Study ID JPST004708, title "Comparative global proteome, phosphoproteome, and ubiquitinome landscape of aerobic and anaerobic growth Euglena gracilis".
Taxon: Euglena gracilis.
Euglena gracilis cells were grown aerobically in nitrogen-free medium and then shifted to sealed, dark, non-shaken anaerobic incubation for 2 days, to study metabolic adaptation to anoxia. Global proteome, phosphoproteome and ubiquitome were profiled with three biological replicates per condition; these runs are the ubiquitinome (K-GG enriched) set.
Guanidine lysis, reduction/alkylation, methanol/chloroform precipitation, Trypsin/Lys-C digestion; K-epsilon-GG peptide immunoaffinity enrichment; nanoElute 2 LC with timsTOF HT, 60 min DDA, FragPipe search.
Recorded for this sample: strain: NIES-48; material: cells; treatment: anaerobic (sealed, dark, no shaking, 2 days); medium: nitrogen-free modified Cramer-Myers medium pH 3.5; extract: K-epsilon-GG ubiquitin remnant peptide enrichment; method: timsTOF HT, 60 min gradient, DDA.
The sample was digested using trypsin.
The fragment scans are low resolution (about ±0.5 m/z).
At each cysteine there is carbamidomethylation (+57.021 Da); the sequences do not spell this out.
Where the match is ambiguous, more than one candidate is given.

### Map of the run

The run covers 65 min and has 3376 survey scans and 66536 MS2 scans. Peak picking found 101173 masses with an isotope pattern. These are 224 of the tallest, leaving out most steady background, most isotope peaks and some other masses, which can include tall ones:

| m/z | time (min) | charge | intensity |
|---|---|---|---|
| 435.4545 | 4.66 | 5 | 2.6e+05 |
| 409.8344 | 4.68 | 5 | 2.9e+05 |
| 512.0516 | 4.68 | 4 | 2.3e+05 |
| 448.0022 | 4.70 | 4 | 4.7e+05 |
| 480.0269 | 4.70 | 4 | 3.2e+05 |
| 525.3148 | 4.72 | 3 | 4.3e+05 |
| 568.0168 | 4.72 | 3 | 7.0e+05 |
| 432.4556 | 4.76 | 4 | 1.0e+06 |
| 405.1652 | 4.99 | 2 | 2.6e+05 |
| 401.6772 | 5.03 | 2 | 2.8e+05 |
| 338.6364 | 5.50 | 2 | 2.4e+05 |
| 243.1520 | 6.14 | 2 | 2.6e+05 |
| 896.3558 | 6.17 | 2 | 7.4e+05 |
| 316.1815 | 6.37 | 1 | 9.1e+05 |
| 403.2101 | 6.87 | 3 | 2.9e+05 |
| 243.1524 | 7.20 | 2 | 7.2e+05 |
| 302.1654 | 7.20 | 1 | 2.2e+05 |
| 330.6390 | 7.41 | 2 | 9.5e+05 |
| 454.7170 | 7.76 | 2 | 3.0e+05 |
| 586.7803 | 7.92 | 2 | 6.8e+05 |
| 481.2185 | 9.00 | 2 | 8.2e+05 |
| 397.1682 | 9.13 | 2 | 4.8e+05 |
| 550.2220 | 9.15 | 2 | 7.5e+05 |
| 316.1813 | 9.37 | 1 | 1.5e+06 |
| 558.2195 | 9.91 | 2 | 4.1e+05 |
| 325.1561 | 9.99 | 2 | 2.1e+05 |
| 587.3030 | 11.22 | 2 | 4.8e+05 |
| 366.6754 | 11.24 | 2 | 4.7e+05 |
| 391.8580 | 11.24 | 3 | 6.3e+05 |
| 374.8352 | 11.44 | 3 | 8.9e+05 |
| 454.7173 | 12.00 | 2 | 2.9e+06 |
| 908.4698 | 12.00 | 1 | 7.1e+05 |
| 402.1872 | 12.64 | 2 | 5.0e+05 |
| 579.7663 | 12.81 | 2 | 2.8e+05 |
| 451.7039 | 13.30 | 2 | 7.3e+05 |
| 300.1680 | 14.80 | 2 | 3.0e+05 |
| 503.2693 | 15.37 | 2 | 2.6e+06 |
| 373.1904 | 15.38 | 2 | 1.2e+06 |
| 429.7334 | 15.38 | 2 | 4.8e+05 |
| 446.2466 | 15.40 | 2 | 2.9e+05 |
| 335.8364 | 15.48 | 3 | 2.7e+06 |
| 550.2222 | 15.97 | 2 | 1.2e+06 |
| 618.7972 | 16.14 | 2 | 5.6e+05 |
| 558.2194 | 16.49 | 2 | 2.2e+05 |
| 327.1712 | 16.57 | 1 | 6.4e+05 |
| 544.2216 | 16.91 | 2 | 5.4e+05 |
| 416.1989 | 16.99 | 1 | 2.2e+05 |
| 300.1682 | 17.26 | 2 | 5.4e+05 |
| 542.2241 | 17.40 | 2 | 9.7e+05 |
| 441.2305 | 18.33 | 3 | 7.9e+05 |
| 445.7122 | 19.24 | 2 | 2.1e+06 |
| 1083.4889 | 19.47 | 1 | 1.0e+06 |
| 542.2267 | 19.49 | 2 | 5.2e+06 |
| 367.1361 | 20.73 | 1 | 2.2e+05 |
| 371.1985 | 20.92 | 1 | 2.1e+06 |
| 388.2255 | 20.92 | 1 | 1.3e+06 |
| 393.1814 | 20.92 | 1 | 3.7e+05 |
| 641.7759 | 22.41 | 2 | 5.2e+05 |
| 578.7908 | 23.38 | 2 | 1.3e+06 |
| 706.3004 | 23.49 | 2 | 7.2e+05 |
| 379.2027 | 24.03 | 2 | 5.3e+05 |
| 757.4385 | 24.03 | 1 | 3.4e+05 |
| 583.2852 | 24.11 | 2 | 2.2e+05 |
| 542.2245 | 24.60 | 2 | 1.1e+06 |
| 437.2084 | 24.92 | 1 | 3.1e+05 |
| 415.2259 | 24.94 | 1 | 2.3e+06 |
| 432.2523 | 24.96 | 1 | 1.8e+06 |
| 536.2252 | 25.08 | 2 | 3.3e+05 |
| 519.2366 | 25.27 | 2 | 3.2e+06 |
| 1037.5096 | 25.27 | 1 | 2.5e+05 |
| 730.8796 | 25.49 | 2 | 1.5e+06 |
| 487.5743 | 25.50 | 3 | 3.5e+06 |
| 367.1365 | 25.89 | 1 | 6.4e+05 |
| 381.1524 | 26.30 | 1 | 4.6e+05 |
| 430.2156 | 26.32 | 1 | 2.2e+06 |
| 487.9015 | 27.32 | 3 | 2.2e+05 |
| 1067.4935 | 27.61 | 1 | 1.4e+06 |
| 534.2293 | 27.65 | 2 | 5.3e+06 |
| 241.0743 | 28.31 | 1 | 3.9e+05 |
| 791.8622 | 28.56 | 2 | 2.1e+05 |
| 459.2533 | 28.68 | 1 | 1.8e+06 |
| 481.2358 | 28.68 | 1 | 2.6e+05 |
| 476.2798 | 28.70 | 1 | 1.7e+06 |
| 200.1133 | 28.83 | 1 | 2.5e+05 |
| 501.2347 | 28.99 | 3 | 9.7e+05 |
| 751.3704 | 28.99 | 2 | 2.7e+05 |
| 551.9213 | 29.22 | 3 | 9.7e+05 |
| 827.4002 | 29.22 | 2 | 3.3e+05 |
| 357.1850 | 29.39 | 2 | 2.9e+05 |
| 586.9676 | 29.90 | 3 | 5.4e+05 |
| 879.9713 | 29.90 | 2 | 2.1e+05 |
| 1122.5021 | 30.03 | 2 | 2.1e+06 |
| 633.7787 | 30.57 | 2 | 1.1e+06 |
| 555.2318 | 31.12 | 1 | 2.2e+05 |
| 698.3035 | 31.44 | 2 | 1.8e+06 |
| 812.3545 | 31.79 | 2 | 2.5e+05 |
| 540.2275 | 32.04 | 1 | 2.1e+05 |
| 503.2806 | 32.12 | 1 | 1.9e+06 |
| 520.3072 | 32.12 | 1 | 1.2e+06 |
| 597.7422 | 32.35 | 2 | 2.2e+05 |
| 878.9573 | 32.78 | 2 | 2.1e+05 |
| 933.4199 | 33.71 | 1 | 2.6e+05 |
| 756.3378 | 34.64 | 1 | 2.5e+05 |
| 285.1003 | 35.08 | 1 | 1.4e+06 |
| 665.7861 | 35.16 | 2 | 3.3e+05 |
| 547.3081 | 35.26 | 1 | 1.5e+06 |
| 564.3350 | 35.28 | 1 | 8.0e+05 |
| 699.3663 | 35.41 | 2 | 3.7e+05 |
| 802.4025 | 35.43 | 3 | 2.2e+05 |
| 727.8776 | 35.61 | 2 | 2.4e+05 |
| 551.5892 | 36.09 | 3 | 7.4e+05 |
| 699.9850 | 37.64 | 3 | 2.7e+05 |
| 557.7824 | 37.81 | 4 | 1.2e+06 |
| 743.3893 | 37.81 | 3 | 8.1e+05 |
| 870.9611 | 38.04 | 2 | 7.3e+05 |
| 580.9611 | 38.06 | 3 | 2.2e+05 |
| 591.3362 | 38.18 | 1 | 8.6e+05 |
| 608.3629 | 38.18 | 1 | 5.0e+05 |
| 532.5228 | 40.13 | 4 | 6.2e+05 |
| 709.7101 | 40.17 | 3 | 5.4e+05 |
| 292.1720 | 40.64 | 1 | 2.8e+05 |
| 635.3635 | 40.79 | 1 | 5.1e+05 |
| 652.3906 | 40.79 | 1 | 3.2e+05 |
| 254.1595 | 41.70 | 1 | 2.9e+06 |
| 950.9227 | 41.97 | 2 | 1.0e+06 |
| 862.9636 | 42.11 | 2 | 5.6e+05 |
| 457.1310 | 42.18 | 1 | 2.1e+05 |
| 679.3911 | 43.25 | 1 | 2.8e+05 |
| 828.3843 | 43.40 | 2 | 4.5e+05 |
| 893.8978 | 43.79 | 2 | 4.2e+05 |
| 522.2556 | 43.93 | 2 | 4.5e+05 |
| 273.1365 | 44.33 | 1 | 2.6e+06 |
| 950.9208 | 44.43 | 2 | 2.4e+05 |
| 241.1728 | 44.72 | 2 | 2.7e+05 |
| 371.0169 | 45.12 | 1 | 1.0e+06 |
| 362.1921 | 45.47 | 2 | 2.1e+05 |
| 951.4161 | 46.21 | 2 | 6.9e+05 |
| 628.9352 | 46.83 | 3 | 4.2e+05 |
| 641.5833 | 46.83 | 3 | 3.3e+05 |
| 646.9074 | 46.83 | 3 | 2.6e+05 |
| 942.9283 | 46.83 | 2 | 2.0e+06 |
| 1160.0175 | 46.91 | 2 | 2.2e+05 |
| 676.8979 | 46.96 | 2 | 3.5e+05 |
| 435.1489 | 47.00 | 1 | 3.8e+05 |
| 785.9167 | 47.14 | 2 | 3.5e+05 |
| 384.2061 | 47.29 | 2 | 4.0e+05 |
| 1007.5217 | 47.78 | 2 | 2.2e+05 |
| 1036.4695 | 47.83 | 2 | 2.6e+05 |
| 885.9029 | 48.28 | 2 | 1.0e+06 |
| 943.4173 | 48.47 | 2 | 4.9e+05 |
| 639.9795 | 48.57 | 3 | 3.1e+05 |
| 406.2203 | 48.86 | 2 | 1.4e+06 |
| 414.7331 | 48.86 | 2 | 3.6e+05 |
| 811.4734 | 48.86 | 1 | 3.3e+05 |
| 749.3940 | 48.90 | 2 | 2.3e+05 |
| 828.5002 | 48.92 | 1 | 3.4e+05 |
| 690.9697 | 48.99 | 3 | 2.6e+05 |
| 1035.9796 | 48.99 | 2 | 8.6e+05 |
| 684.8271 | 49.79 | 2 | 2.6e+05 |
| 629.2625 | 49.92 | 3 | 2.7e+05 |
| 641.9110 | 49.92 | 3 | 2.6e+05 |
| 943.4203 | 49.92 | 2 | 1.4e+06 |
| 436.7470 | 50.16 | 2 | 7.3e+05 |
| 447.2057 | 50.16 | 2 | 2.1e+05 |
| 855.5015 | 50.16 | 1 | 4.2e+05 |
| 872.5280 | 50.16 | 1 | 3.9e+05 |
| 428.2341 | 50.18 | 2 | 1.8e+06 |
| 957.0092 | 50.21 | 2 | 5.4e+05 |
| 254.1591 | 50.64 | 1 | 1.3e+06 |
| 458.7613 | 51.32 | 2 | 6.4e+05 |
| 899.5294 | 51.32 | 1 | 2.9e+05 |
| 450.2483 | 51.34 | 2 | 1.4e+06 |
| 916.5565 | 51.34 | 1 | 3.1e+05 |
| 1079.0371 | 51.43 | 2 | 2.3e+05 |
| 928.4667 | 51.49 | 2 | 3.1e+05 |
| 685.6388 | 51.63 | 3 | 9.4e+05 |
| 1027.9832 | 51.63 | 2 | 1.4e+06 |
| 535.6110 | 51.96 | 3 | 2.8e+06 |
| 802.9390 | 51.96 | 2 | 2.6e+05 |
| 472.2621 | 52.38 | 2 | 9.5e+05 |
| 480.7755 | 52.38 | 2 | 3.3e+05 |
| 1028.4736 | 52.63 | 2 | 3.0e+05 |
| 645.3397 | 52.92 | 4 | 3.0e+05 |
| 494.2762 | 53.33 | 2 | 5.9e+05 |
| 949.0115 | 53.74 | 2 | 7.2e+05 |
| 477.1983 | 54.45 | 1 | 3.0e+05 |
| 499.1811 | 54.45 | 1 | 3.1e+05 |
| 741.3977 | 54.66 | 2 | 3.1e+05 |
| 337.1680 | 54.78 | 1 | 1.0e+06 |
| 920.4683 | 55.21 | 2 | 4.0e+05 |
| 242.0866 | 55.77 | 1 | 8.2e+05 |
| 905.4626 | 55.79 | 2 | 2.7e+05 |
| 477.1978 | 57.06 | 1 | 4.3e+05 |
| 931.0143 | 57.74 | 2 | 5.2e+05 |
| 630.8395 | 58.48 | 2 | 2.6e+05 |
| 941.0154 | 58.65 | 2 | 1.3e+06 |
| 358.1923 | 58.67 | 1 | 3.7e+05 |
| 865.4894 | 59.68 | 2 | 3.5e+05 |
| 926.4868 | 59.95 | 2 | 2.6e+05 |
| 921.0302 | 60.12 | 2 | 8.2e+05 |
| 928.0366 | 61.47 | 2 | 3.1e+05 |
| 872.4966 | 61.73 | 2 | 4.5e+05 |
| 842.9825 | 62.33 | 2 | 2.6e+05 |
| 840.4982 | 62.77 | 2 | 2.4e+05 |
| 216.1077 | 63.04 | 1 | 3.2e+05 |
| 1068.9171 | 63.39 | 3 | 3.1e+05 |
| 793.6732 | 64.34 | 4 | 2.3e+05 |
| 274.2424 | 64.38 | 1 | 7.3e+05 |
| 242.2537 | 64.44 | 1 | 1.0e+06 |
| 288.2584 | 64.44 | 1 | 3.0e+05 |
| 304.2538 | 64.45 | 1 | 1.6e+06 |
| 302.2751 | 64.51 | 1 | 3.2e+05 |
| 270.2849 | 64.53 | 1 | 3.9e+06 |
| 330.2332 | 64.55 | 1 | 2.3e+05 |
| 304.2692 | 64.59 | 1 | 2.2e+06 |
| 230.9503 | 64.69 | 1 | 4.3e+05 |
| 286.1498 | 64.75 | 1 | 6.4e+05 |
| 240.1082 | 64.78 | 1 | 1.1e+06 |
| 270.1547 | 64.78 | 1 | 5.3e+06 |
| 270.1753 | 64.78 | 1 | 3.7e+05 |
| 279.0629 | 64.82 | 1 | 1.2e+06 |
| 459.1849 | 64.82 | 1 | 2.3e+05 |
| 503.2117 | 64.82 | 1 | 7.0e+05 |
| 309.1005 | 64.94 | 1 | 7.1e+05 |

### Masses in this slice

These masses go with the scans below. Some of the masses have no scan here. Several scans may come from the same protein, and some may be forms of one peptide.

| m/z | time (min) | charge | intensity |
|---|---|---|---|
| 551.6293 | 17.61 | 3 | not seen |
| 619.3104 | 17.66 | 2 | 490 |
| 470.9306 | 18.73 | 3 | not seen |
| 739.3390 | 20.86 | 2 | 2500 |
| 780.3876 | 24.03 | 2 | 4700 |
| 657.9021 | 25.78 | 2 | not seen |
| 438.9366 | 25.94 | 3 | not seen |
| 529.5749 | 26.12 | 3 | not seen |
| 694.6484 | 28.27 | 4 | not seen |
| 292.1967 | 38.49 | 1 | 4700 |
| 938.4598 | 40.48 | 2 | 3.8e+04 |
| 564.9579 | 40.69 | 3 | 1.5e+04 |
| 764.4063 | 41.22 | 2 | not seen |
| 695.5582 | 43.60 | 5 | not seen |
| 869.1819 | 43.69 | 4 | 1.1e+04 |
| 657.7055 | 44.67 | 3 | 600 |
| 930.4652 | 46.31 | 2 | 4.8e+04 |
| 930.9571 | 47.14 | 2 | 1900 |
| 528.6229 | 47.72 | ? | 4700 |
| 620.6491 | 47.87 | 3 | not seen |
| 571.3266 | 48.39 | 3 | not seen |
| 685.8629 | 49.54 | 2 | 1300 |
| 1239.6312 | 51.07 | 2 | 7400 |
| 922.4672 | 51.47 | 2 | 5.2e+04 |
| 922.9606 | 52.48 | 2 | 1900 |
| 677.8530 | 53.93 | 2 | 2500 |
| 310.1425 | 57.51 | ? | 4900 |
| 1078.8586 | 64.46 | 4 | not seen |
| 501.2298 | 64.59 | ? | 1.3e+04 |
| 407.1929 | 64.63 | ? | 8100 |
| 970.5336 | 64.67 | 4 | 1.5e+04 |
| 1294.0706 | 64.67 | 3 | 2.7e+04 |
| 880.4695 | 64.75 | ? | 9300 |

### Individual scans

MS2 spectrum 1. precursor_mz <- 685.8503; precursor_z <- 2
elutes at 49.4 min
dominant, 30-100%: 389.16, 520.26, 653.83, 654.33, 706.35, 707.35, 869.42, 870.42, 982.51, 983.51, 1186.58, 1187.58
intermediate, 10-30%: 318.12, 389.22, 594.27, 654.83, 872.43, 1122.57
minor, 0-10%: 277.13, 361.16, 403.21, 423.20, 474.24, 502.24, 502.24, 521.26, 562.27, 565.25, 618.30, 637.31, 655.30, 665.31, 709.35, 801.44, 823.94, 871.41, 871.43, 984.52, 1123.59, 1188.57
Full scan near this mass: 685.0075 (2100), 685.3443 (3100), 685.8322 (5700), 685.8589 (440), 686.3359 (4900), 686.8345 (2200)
Identified fragments: 520.26 (y4), 706.35 (y5), 869.42 (y6), 982.51 (y7), 565.25 (y8++), 1186.58 (y9), 594.27 (y9++), 502.24 (b5), 665.31 (b6), 361.16 (a4), 474.24 (a5), 637.31 (a6), 389.16 (b4 or y3), 521.26 (y4 isotope), 707.35 (y5 isotope), 983.51 (y7 isotope), 1187.58 (y9 isotope)
Leading candidate: AIGM(+15.99)LYWMLTR (near certain)

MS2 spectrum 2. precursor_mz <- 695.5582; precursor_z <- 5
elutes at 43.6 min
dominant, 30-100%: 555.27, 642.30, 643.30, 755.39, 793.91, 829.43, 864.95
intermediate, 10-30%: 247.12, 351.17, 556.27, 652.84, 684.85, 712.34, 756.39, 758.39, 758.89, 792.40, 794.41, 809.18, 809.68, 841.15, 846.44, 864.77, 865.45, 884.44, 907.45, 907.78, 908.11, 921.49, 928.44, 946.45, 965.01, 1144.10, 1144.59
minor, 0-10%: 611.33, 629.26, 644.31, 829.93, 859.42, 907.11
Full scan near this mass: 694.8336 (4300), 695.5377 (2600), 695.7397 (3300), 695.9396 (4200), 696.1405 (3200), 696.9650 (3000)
Identified fragments: 351.17 (y3), 555.27 (y5), 642.30 (y6), 755.39 (y7), 884.44 (y8), 758.89 (y20+++), 829.93 (y22+++), 907.45 (b16-H2O++ or b24+++), 556.27 (y5 isotope), 643.30 (y6 isotope), 756.39 (y7 isotope)
Leading candidate: IQEHAGSYTNVYIKQVKTGITEEEISGFFGK (very likely)

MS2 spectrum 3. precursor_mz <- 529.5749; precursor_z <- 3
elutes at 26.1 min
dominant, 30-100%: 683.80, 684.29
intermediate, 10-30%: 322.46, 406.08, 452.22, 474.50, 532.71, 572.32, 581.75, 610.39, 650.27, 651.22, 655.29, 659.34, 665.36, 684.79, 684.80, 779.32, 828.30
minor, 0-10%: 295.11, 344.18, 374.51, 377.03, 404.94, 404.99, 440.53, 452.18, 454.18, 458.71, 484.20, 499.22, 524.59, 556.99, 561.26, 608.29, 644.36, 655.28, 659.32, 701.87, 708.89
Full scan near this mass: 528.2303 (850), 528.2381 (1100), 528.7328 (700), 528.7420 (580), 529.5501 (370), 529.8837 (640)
Identified fragments: 650.27 (y6), 779.32 (y7), 581.75 (y10++), 655.29 (y11++), 683.80 (y12++), 404.99 (b7++), 651.22 (y6 isotope)
Leading candidate: GYGFVHFESEESAK (near certain)

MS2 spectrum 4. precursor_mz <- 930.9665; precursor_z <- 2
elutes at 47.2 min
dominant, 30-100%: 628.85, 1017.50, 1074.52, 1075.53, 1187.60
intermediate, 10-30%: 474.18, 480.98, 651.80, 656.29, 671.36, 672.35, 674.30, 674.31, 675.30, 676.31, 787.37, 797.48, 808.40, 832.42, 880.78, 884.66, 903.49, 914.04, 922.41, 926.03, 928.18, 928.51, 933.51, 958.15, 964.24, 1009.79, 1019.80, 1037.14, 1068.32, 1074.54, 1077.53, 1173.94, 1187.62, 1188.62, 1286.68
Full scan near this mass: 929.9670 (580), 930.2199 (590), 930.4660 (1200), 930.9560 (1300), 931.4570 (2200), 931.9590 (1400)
Identified fragments: 671.36 (y5), 480.98 (y8++), 1017.50 (y9), 1074.52 (y10), 1187.60 (y11), 1286.68 (y12), 674.31 (b6), 787.37 (b7), 656.29 (b6-H2O)
Leading candidate: TVNQ(+0.98)MVIGGAM(+15.99)AYTFLK (toss-up); alternatively TVN(+0.98)QMVIGGAM(+15.99)AYTFLK (toss-up)
Same sequence; the site is what is uncertain.

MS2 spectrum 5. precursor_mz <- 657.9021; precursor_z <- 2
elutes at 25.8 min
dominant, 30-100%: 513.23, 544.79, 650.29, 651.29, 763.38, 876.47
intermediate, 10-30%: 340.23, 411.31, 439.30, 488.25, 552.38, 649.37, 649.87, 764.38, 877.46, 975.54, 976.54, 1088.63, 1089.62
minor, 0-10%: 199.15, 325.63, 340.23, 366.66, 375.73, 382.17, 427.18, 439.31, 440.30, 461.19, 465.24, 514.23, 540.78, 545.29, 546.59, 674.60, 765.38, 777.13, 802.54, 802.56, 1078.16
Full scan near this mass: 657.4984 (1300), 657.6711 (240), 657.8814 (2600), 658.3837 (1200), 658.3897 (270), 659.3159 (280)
Identified fragments: 513.23 (y4), 650.29 (y5), 325.63 (y5++), 763.38 (y6), 382.17 (y6++), 876.47 (y7), 975.54 (y8), 488.25 (y8++), 1088.63 (y9), 544.79 (y9++), 340.23 (b3), 439.30 (b4), 552.38 (b5), 802.54 (b7), 199.15 (a2), 411.31 (a4), 649.87 (precursor-NH3++), 514.23 (y4 isotope), 651.29 (y5 isotope), 764.38 (y6 isotope), 877.46 (y7 isotope), 976.54 (y8 isotope)
Leading candidate: IILVLIHSHNR (near certain)

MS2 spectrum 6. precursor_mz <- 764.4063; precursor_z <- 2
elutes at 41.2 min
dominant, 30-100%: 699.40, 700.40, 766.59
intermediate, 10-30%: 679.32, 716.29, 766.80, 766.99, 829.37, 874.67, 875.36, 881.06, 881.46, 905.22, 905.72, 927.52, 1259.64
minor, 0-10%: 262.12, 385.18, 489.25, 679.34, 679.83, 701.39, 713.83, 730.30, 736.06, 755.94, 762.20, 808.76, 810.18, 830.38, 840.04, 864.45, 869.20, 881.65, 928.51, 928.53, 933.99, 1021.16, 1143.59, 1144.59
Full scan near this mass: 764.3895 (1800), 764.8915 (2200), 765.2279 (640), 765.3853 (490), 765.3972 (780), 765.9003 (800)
Identified fragments: 262.12 (y2), 489.25 (y4), 699.40 (y6), 927.52 (y8), 1143.59 (y10), 679.32 (y12++), 736.06 (y13++), 385.18 (b4), 716.29 (b7), 829.37 (b8), 700.40 (y6 isotope), 830.38 (b8 isotope), 928.51 (y8 isotope)
Leading candidate: GIVDSEDLPLNISR (near certain)

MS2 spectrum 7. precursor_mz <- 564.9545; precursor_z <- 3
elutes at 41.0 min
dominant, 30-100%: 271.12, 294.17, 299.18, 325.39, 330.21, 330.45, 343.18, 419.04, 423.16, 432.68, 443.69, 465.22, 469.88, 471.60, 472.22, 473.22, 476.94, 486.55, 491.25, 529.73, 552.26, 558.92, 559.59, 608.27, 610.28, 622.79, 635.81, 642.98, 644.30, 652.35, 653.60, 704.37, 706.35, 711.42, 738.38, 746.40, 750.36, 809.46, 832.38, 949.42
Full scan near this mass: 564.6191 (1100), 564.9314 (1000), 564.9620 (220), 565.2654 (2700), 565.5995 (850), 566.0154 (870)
Identified fragments: 472.22 (y7++), 529.73 (y8++), 635.81 (y10++), 704.37 (y11++), 423.16 (b4), 750.36 (b7), 432.68 (b8++)
Leading candidate: DGIHVLDLHMTWQK (very likely)

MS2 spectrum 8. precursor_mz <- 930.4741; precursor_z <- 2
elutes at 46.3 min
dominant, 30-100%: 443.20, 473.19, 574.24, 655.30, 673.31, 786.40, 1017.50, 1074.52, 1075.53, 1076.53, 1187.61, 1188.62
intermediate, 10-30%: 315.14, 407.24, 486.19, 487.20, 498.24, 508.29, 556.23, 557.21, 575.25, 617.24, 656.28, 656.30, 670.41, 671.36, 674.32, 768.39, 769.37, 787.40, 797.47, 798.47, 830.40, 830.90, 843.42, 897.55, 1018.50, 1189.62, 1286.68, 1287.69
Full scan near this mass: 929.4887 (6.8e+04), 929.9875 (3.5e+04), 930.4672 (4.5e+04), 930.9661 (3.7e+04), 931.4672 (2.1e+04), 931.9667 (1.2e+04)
Identified fragments: 407.24 (y3), 508.29 (y4), 671.36 (y5), 1017.50 (y9), 1074.52 (y10), 1187.61 (y11), 1286.68 (y12), 830.40 (y15++), 315.14 (b3), 443.20 (b4), 574.24 (b5), 673.31 (b6), 786.40 (b7), 843.42 (b8), 556.23 (b5-H2O), 557.21 (b5-NH3), 655.30 (b6-H2O), 768.39 (b7-H2O), 575.25 (b5 isotope), 674.32 (b6 isotope), 787.40 (b7 isotope), 1018.50 (y9 isotope), 1075.53 (y10 isotope), 1188.62 (y11 isotope)
Leading candidate: TVNQMVIGGAM(+15.99)AYTFLK (near certain)

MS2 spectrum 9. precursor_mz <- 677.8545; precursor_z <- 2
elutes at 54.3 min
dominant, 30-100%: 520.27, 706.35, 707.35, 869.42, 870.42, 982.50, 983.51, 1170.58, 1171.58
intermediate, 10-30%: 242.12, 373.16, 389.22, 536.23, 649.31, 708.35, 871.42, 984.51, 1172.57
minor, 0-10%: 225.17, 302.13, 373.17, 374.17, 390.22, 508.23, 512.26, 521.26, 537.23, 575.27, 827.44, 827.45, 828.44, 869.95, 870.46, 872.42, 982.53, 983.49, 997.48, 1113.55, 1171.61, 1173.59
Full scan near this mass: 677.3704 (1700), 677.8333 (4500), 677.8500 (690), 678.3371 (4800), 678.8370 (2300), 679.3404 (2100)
Relative to scan 1, the neutral mass is about 15.99 Da lighter. The peaks in common include that scan's y4, y5, y6 and y7. Shifted by that mass: scan 1's b6 to 649.31, y9 to 1170.58.
Identified fragments: 389.22 (y3), 520.27 (y4), 706.35 (y5), 869.42 (y6), 982.50 (y7), 1113.55 (y8), 1170.58 (y9), 242.12 (b3), 373.16 (b4), 649.31 (b6), 390.22 (y3 isotope), 521.26 (y4 isotope), 707.35 (y5 isotope), 1171.58 (y9 isotope)
Leading candidate: AIGMLYWMLTR (near certain)

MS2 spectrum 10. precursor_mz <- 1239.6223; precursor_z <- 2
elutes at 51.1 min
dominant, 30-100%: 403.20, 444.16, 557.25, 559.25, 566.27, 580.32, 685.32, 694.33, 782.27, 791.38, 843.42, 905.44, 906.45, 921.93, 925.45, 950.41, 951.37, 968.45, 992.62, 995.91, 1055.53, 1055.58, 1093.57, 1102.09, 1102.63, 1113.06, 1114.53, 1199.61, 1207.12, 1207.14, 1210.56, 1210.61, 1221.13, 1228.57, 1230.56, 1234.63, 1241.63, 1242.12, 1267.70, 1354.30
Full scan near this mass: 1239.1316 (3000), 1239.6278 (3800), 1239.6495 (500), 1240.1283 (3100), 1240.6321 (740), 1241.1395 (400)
Identified fragments: 403.20 (y3), 566.27 (y4), 694.33 (y5), 791.38 (y6), 905.44 (y7), 1210.56 (y10), 444.16 (b5), 557.25 (b6), 685.32 (b7), 1055.58 (b11), 1267.70 (b13), 925.45 (b10-NH3), 906.45 (y7 isotope)
Leading candidate: AGM(+15.99)PALQGSILLVSMSNPQYDIR picked at isotope +1 (very likely)

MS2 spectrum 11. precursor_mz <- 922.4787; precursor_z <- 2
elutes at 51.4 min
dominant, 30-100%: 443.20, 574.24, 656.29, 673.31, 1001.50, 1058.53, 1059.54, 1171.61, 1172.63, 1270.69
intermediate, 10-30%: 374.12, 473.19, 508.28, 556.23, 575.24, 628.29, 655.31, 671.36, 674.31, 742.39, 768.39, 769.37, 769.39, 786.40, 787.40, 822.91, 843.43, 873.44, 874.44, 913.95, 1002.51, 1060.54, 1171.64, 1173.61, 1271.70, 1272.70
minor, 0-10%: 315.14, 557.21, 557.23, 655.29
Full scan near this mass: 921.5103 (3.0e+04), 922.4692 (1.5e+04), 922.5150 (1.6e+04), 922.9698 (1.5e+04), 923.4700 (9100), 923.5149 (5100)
Against scan 8, this peptide measures about 15.99 Da lighter. The peaks in common include that scan's b3, b4, b5, b6, b7, b8, y4 and y5. Shifted by that mass: scan 8's y9 to 1001.50, y10 to 1058.53, y11 to 1171.61, y12 to 1270.69.
Identified fragments: 508.28 (y4), 671.36 (y5), 742.39 (y6), 873.44 (y7), 473.19 (y8++), 1001.50 (y9), 1058.53 (y10), 1171.61 (y11), 1270.69 (y12), 822.91 (y15++), 315.14 (b3), 443.20 (b4), 574.24 (b5), 673.31 (b6), 786.40 (b7), 843.43 (b8), 556.23 (b5-H2O), 655.31 (b6-H2O), 656.29 (b6-NH3), 768.39 (b7-H2O), 575.24 (b5 isotope), 674.31 (b6 isotope), 1002.51 (y9 isotope), 1059.54 (y10 isotope), 1271.70 (y12 isotope)
Leading candidate: TVNQMVIGGAMAYTFLK (near certain)

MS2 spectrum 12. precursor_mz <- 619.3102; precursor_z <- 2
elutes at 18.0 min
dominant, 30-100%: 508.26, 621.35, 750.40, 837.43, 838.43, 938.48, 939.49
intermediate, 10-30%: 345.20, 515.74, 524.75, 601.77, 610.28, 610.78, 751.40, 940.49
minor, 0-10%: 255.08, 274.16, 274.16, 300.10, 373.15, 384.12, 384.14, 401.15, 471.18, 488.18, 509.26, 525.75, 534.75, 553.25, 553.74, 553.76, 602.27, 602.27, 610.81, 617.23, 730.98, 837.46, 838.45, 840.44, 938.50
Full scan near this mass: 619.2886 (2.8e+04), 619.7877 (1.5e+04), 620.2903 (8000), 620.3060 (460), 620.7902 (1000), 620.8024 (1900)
Identified fragments: 274.16 (y2), 345.20 (y3), 508.26 (y4), 621.35 (y5), 750.40 (y6), 837.43 (y7), 938.48 (y8), 300.10 (b4), 401.15 (b5), 488.18 (b6), 617.23 (b7), 524.75 (y9-H2O++), 553.25 (y10-H2O++), 384.14 (b5-NH3), 471.18 (b6-NH3), 373.15 (a5), 610.28 (precursor-H2O++), 509.26 (y4 isotope), 751.40 (y6 isotope)
Leading candidate: GGGQTSQ(+0.98)LYAVR (near certain)

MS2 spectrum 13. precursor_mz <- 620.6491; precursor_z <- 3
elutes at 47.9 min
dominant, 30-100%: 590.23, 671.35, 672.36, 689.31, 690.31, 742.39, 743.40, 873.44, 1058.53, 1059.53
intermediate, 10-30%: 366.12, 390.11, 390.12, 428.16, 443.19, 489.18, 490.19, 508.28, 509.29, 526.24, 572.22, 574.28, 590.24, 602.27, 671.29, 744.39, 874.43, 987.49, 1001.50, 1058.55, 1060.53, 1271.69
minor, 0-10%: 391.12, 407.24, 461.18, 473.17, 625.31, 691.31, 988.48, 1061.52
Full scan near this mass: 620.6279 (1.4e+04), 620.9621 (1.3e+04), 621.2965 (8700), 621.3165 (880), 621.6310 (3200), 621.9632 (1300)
Same neutral mass as scan 8, at another charge, but 2 min later. A modification may sit on another residue here, which would move the fragments between the two sites. Shared peaks include scan 8's b4, y3, y4 and y5.
Identified fragments: 407.24 (y3), 508.28 (y4), 671.35 (y5), 742.39 (y6), 873.44 (y7), 473.17 (y8++), 1001.50 (y9), 1058.53 (y10), 443.19 (b4), 590.23 (b5), 689.31 (b6), 987.49 (b10), 390.12 (y3-NH3), 572.22 (b5-H2O), 690.31 (b6 isotope), 743.40 (y6 isotope), 874.43 (y7 isotope), 988.48 (b10 isotope)
Leading candidate: TVNQM(+15.99)VIGGAMAYTFLK (near certain)

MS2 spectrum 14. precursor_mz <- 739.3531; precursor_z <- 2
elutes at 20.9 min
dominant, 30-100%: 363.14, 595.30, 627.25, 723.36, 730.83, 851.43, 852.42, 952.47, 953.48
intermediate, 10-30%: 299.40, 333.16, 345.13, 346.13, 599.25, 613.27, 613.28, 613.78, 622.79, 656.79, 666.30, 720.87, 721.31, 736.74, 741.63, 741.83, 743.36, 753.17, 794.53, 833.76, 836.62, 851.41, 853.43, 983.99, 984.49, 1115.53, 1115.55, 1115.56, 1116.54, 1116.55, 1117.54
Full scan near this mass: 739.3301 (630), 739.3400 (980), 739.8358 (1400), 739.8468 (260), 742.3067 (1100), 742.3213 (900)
Identified fragments: 333.16 (y3), 595.30 (y5), 723.36 (y6), 794.53 (y7), 851.43 (y8), 952.47 (y9), 1115.56 (y10), 363.14 (b3), 627.25 (b5), 345.13 (b3-H2O), 346.13 (b3-NH3), 666.30 (b6-H2O), 599.25 (a5), 1117.54 (a10), 852.42 (y8 isotope), 953.48 (y9 isotope), 1116.54 (y10 isotope)
Leading candidate: FSQYTGAQYVASR (near certain)

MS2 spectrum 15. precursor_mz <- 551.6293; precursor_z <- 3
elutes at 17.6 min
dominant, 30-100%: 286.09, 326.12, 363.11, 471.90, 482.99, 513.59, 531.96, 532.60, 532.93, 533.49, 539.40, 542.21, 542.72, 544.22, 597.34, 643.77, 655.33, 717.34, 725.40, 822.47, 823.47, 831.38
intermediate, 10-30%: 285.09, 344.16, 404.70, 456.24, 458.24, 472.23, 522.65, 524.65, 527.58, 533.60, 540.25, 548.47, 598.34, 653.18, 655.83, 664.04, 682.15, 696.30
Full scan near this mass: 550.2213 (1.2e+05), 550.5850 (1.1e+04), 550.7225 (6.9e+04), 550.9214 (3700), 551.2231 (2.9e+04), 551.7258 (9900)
Identified fragments: 597.34 (y5), 725.40 (y6), 363.11 (y6++), 822.47 (y7), 655.33 (y11++), 344.16 (b2), 717.34 (b5), 831.38 (b6), 326.12 (b2-H2O), 458.24 (b3-NH3), 823.47 (y7 isotope)
Leading candidate: K(+114.04)TMELNPQHSIIK (very likely)

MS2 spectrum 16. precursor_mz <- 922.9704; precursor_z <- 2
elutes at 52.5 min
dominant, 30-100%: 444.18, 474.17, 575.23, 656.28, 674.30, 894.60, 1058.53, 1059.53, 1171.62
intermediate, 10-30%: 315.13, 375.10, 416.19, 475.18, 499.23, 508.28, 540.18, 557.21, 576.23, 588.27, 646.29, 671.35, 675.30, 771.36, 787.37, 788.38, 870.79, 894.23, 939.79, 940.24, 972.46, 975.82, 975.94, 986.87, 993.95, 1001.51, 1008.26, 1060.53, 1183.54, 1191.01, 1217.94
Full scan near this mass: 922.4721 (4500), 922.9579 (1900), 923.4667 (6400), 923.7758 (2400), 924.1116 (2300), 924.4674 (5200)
Against scan 11, the neutral mass is about 0.98 Da heavier. Recurring here: that scan's b3, y4, y5, y9, y10 and y11.
Identified fragments: 508.28 (y4), 671.35 (y5), 1001.51 (y9), 1058.53 (y10), 1171.62 (y11), 315.13 (b3), 444.18 (b4), 575.23 (b5), 674.30 (b6), 787.37 (b7), 972.46 (b10), 557.21 (b5-H2O), 656.28 (b6-H2O), 416.19 (a4), 646.29 (a6), 576.23 (b5 isotope), 675.30 (b6 isotope), 1059.53 (y10 isotope)
Leading candidate: TVNQ(+0.98)MVIGGAMAYTFLK (toss-up); alternatively TVN(+0.98)QMVIGGAMAYTFLK (long shot)
Same sequence; the site is what is uncertain.

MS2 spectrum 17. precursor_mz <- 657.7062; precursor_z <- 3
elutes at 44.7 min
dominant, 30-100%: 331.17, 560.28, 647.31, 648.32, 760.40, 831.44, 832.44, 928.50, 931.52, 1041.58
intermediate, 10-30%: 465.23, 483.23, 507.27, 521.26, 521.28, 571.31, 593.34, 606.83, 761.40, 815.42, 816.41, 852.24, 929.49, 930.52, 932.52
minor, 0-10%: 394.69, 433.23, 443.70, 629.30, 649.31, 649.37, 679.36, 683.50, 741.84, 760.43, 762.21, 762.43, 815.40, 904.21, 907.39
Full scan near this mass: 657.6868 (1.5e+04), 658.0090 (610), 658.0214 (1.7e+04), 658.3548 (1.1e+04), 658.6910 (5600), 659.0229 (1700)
Identified fragments: 331.17 (y3), 560.28 (y6), 647.31 (y7), 760.40 (y8), 831.44 (y9), 930.52 (y10), 815.42 (b7), 928.50 (b8), 1041.58 (b9), 521.28 (b9++), 606.83 (b11++), 629.30 (y7-H2O), 904.21 (b18-H2O++), 571.31 (b10++ or y17+++), 648.32 (y7 isotope), 832.44 (y9 isotope), 929.49 (b8 isotope)
Leading candidate: MKHIAAYLLVALSGATPSK (very likely)

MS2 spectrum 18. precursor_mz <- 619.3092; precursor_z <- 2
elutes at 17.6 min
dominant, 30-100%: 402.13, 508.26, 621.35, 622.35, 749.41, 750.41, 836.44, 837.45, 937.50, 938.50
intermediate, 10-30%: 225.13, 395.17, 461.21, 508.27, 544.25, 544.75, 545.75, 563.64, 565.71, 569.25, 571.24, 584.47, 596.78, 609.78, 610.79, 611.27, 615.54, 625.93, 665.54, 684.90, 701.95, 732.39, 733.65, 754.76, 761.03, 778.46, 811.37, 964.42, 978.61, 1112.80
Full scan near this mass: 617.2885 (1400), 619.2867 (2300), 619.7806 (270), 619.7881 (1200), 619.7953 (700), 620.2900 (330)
Identified fragments: 508.26 (y4), 621.35 (y5), 749.41 (y6), 836.44 (y7), 937.50 (y8), 402.13 (b5), 964.42 (b10), 732.39 (y6-NH3), 461.21 (a6), 622.35 (y5 isotope), 837.45 (y7 isotope), 938.50 (y8 isotope)
Leading candidate: GGGQ(+0.98)TSQLYAVR (likely); alternatively GGGQTSQ(+0.98)LYAVR (long shot)
Same sequence; the site is what is uncertain.

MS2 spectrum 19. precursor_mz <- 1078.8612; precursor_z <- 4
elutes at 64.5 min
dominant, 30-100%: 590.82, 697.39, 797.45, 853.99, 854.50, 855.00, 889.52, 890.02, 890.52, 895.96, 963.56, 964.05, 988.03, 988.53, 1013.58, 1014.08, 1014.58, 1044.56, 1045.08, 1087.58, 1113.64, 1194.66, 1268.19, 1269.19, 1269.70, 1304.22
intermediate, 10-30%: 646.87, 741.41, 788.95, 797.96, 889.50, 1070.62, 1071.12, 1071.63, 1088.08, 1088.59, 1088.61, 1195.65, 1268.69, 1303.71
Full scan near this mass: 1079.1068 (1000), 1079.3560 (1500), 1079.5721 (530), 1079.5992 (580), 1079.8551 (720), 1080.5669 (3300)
Identified fragments: 1087.58 (y19++), 1194.66 (y21++), 1268.19 (y22++), 1303.71 (y23++), 646.87 (b12++), 697.39 (b13++), 741.41 (b14++), 797.96 (b15++), 853.99 (b16++), 889.52 (b17++), 1014.08 (b19++), 1070.62 (b20++), 1113.64 (b21++)
Leading candidate: HPAKTLFLISAITSLLAFTLSLIAIFVPWSWKDTAVGQR (very likely)

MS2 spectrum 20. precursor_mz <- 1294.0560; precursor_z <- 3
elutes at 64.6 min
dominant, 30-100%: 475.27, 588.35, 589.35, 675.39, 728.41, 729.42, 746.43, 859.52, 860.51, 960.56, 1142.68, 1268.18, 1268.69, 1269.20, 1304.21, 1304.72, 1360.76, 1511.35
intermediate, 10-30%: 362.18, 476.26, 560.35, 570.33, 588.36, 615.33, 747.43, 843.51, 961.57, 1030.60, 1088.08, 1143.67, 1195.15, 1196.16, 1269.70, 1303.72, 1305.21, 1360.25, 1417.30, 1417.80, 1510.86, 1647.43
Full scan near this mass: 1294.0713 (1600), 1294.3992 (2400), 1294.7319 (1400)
Identified fragments: 1088.08 (y19++), 1195.15 (y21++), 1268.69 (y22++), 1304.21 (y23++), 1360.76 (y24++), 1417.30 (y25++), 1511.35 (y27++), 362.18 (b3), 475.27 (b4), 588.35 (b5), 675.39 (b6), 746.43 (b7), 859.52 (b8), 960.56 (b9), 615.33 (y6-NH3), 570.33 (b5-H2O), 728.41 (b7-H2O), 1030.60 (b10-NH3), 1142.68 (b11-H2O), 560.35 (a5), 476.26 (b4 isotope), 729.42 (b7-H2O isotope), 860.51 (b8 isotope), 961.57 (b9 isotope), 1143.67 (b11-H2O isotope)
Leading candidate: TLFLISAITSLLAFTLSLIAIFVPWSWKDTAVGQ(+0.98)R (likely)

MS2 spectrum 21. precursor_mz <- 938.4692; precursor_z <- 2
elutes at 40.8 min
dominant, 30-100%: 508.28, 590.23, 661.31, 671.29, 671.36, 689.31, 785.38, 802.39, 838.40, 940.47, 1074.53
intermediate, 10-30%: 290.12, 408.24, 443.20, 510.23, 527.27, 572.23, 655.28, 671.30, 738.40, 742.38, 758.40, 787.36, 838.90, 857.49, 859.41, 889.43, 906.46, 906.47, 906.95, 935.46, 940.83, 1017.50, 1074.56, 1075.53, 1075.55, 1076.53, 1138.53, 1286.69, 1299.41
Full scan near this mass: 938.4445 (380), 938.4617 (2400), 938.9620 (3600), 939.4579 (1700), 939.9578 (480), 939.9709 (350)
Compared with scan 8, the neutral mass is about 15.99 Da heavier. Recurring here: scan 8's b4, y4, y5, y9, y10 and y12. Moved by the same mass, divided by the ion's charge: scan 8's b5 to 590.23, b6 to 689.31, b7 to 802.39, b8 to 859.41, y15++ to 838.40.
Identified fragments: 508.28 (y4), 671.36 (y5), 742.38 (y6), 889.43 (y7), 1017.50 (y9), 1074.53 (y10), 1286.69 (y12), 838.40 (y15++), 443.20 (b4), 590.23 (b5), 689.31 (b6), 802.39 (b7), 859.41 (b8), 572.23 (b5-H2O), 785.38 (b7-NH3), 661.31 (a6)
Leading candidate: TVNQM(+15.99)VIGGAM(+15.99)AYTFLK (near certain)

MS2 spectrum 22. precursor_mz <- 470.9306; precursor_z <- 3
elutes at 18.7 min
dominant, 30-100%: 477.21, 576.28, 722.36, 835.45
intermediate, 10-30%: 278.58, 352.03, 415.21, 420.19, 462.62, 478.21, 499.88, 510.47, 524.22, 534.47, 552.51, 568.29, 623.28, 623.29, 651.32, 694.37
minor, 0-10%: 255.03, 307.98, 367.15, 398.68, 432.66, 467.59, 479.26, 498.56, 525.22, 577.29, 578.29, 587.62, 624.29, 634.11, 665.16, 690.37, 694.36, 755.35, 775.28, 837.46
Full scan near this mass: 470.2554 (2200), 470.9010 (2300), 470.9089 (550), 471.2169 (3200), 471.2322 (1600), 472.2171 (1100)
Identified fragments: 420.19 (y4), 477.21 (y5), 576.28 (y6), 524.22 (b5), 623.29 (b6), 722.36 (b7), 835.45 (b8), 499.88 (y10-H2O++), 367.15 (a4), 568.29 (b12++ or y11-H2O++), 478.21 (y5 isotope), 525.22 (b5 isotope), 624.29 (b6 isotope)
Leading candidate: ASVHEVVLVGGSTR (near certain)

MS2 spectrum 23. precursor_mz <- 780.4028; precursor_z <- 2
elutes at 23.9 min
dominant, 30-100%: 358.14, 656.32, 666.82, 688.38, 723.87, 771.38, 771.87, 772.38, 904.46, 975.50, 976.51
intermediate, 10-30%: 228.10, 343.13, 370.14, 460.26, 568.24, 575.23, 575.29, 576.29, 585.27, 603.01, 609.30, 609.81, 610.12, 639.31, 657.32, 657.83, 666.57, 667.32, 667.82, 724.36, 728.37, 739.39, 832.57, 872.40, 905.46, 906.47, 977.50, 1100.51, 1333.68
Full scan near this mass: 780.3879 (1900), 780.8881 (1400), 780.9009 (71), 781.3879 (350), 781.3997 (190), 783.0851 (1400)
Identified fragments: 460.26 (y4), 575.29 (y5), 688.38 (y6), 904.46 (y8), 975.50 (y9), 609.30 (y10++), 666.82 (y11++), 723.87 (y12++), 228.10 (b2), 343.13 (b3), 585.27 (b4), 656.32 (b5), 872.40 (b7), 1100.51 (b9), 657.83 (y11-H2O++), 568.24 (b4-NH3), 639.31 (b5-NH3), 739.39 (b6-H2O), 771.38 (precursor-H2O++), 772.38 (precursor-NH3++), 657.32 (b5 isotope), 905.46 (y8 isotope), 976.51 (y9 isotope)
Leading candidate: NIDK(+114.04)ATDLDSVVR (near certain)

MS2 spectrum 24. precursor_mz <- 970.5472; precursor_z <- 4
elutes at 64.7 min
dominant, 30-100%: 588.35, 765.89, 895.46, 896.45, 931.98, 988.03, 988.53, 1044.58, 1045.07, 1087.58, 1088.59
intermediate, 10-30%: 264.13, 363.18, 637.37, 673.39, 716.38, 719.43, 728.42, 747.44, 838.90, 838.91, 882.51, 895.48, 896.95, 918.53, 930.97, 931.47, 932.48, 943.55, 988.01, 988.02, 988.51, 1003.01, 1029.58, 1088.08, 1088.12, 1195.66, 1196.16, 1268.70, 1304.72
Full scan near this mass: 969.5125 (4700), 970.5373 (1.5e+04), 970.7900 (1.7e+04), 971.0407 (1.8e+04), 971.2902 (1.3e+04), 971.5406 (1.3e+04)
Against scan 19, this peptide measures about 433.26 Da lighter. The peaks in common include scan 19's y19++. Moved by the same mass, divided by the ion's charge: that scan's b16++ to 637.37 (b12++ here), b21++ to 896.95 (b17++ here).
Identified fragments: 765.89 (y13++), 838.90 (y14++), 895.46 (y15++), 930.97 (y16++), 988.03 (y17++), 1087.58 (y19++), 588.35 (b5), 637.37 (b12++), 896.95 (b17++), 1029.58 (b10-H2O), 728.42 (b7-H2O or y7-H2O)
Leading candidate: TLFLISAITSLLAFTLSLIAIFVPWSWKDTAVGQR (toss-up)

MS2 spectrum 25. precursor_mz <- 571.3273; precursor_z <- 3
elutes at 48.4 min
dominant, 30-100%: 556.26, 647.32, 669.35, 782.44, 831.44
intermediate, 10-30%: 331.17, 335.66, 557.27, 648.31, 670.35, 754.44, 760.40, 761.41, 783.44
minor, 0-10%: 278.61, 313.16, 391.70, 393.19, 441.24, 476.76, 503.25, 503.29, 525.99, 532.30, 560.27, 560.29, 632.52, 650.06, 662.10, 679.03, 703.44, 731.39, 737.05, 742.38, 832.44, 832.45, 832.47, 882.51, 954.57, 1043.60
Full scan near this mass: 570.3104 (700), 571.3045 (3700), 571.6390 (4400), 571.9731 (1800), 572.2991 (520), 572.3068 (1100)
Against scan 17, the neutral mass is about 259.14 Da lighter. The peaks in common include scan 17's y3, y6, y7, y8 and y9. Shifted by that mass, divided by the ion's charge: scan 17's b7 to 556.26 (b5 here), b8 to 669.35 (b6 here), b9 to 782.44 (b7 here), b9++ to 391.70 (b7++ here).
Identified fragments: 331.17 (y3), 503.29 (y5), 560.27 (y6), 647.32 (y7), 760.40 (y8), 831.44 (y9), 1043.60 (y11), 393.19 (b4), 556.26 (b5), 278.61 (b5++), 669.35 (b6), 335.66 (b6++), 782.44 (b7), 391.70 (b7++), 441.24 (b8++), 476.76 (b9++), 313.16 (y3-H2O), 742.38 (y8-H2O), 754.44 (a7), 557.27 (b5 isotope), 648.31 (y7 isotope), 670.35 (b6 isotope), 832.44 (y9 isotope)
Leading candidate: HIAAYLLVALSGATPSK (near certain)

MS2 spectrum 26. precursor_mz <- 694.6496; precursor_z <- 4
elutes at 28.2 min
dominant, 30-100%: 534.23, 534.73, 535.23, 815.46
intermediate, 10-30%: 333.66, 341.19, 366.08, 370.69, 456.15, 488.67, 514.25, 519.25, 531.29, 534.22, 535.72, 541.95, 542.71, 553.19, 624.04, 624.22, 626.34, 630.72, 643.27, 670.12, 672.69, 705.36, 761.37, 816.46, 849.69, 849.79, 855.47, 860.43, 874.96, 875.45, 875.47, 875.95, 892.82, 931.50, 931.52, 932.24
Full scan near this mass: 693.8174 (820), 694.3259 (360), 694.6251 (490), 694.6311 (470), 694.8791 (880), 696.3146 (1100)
Identified fragments: 815.46 (y8), 341.19 (b3), 456.15 (b4), 931.50 (b17++), 514.25 (b9++ or y10++), 874.96 (y17++ or b16++), 816.46 (y8 isotope)
Leading candidate: VLQDSKLDKASVHEVVLVGGSTRIPK (very likely)

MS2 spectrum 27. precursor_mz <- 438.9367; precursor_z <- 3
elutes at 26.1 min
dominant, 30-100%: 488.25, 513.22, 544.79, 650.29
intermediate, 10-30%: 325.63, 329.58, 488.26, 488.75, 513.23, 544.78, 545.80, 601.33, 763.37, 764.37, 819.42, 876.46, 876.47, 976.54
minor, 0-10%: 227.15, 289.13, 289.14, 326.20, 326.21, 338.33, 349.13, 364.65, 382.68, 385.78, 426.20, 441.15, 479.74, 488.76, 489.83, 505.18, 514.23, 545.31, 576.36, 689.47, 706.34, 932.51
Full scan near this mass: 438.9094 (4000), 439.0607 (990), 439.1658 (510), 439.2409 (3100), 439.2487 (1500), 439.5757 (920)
Same neutral mass as scan 5, at another charge and at about the same time. The peaks in common include that scan's y4, y5, y5++, y6, y7, y8++ and y9++.
Identified fragments: 289.14 (y2), 426.20 (y3), 513.22 (y4), 650.29 (y5), 325.63 (y5++), 763.37 (y6), 382.68 (y6++), 876.47 (y7), 488.25 (y8++), 544.79 (y9++), 601.33 (y10++), 227.15 (b2), 764.37 (y6 isotope)
Leading candidate: IILVLIHSHNR (near certain)

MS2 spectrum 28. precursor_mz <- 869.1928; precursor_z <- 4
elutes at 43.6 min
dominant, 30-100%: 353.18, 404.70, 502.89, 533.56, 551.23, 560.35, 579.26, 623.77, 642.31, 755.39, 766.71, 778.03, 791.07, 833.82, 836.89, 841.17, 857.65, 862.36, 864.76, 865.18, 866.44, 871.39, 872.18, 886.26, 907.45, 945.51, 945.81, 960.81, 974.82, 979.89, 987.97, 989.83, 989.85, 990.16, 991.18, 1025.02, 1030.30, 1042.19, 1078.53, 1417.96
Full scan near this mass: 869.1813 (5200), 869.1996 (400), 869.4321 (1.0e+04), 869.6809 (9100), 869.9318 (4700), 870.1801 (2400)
Identified fragments: 642.31 (y6), 755.39 (y7), 871.39 (y16++), 989.85 (y27+++), 1078.53 (y29+++), 579.26 (b5), 886.26 (b8), 1042.19 (b28+++), 907.45 (b24+++ or b16-H2O++), 864.76 (precursor-H2O++++)
Leading candidate: IQEHAGSYTNVYIKQVKTGITEEEISGFFGK (very likely)

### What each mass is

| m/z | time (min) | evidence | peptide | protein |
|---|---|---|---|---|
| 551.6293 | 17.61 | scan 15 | K(+114.04)TMELNPQHSIIK | Heat shock protein 90 (Q6WGI6) |
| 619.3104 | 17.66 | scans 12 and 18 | GGGQTSQ(+0.98)LYAVR | 40S small subunit ribosomal protein uS9 (A0A7L5NVG8) |
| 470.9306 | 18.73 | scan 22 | ASVHEVVLVGGSTR | Heat shock protein 70 (Q6WGI4) |
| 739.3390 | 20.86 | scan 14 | FSQYTGAQYVASR | Small ribosomal subunit protein uS2 (A0A7L5NSZ5) |
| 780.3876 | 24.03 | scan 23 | NIDK(+114.04)ATDLDSVVR | glutamate--tRNA ligase (A0A1L3A3A3) |
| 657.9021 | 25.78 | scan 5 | IILVLIHSHNR | rps14 |
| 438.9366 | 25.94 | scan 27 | IILVLIHSHNR | rps14 |
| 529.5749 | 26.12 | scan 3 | GYGFVHFESEESAK | PABP1A |
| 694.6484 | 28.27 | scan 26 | VLQDSKLDKASVHEVVLVGGSTRIPK | Heat shock protein 70 (Q6WGI4) |
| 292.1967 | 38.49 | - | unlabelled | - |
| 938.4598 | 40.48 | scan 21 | TVNQM(+15.99)VIGGAM(+15.99)AYTFLK | PGKS |
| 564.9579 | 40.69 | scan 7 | DGIHVLDLHMTWQK | Small ribosomal subunit protein uS2 (A0A7L5NSZ5) |
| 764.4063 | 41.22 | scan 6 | GIVDSEDLPLNISR | Heat shock protein 90 (Q6WGI6) |
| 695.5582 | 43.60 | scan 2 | IQEHAGSYTNVYIKQVKTGITEEEISGFFGK | PABP1A |
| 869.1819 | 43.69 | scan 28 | IQEHAGSYTNVYIKQVKTGITEEEISGFFGK | PABP1A |
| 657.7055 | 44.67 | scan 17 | MKHIAAYLLVALSGATPSK | 60S large subunit ribosomal protein P2 (A0A7L5NVS3) |
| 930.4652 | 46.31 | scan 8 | TVNQMVIGGAM(+15.99)AYTFLK | PGKS |
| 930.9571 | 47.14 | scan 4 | TVNQ(+0.98)MVIGGAM(+15.99)AYTFLK (site uncertain) | PGKS |
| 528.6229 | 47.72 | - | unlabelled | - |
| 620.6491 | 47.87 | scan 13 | TVNQM(+15.99)VIGGAMAYTFLK | PGKS |
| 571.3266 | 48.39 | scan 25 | HIAAYLLVALSGATPSK | 60S large subunit ribosomal protein P2 (A0A7L5NVS3) |
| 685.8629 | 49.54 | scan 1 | AIGM(+15.99)LYWMLTR | Small ribosomal subunit protein uS2 (A0A7L5NSZ5) |
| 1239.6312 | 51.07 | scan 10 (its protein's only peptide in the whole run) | AGM(+15.99)PALQGSILLVSMSNPQYDIR picked at isotope +1 | PTBP-E (rests on one peptide) |
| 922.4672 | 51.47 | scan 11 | TVNQMVIGGAMAYTFLK | PGKS |
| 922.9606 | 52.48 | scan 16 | TVNQ(+0.98)MVIGGAMAYTFLK (site uncertain) | PGKS |
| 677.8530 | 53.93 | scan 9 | AIGMLYWMLTR | Small ribosomal subunit protein uS2 (A0A7L5NSZ5) |
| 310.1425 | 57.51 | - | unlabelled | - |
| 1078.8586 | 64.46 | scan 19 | HPAKTLFLISAITSLLAFTLSLIAIFVPWSWKDTAVGQR | b-IP39 |
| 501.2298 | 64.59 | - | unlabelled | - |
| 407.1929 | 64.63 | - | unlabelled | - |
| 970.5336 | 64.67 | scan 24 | TLFLISAITSLLAFTLSLIAIFVPWSWKDTAVGQR (uncertain) | b-IP39, if the peptide is right |
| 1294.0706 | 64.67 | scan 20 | TLFLISAITSLLAFTLSLIAIFVPWSWKDTAVGQ(+0.98)R (uncertain) | b-IP39, if the peptide is right |
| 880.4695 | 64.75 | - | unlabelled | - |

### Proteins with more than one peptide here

- Scans 1, 7, 9 and 14: 3 peptides of Small ribosomal subunit protein uS2 (A0A7L5NSZ5, Euglena gracilis). These scans cover residues 44-57, 90-102 and 170-180 of its 261 residues.
- Scans 2, 3 and 28: 2 peptides of Polyadenylate-binding protein (PABP1A, A0AA51UB21, Euglena gracilis). These scans cover residues 140-153 and 181-211 of its 619 residues.
- Scans 6 and 15: 2 peptides of Heat shock protein 90 (Q6WGI6, Euglena gracilis). These scans cover residues 335-348 and 580-592 of its 638 residues.
- Scans 17 and 25: 2 peptides of 60S large subunit ribosomal protein P2 (A0A7L5NVS3, Euglena gracilis). These scans cover residues 1-19 of its 111 residues.
- Scans 22 and 26: 2 peptides of Heat shock protein 70 (Q6WGI4, Euglena gracilis). These scans cover residues 303-328 of its 463 residues.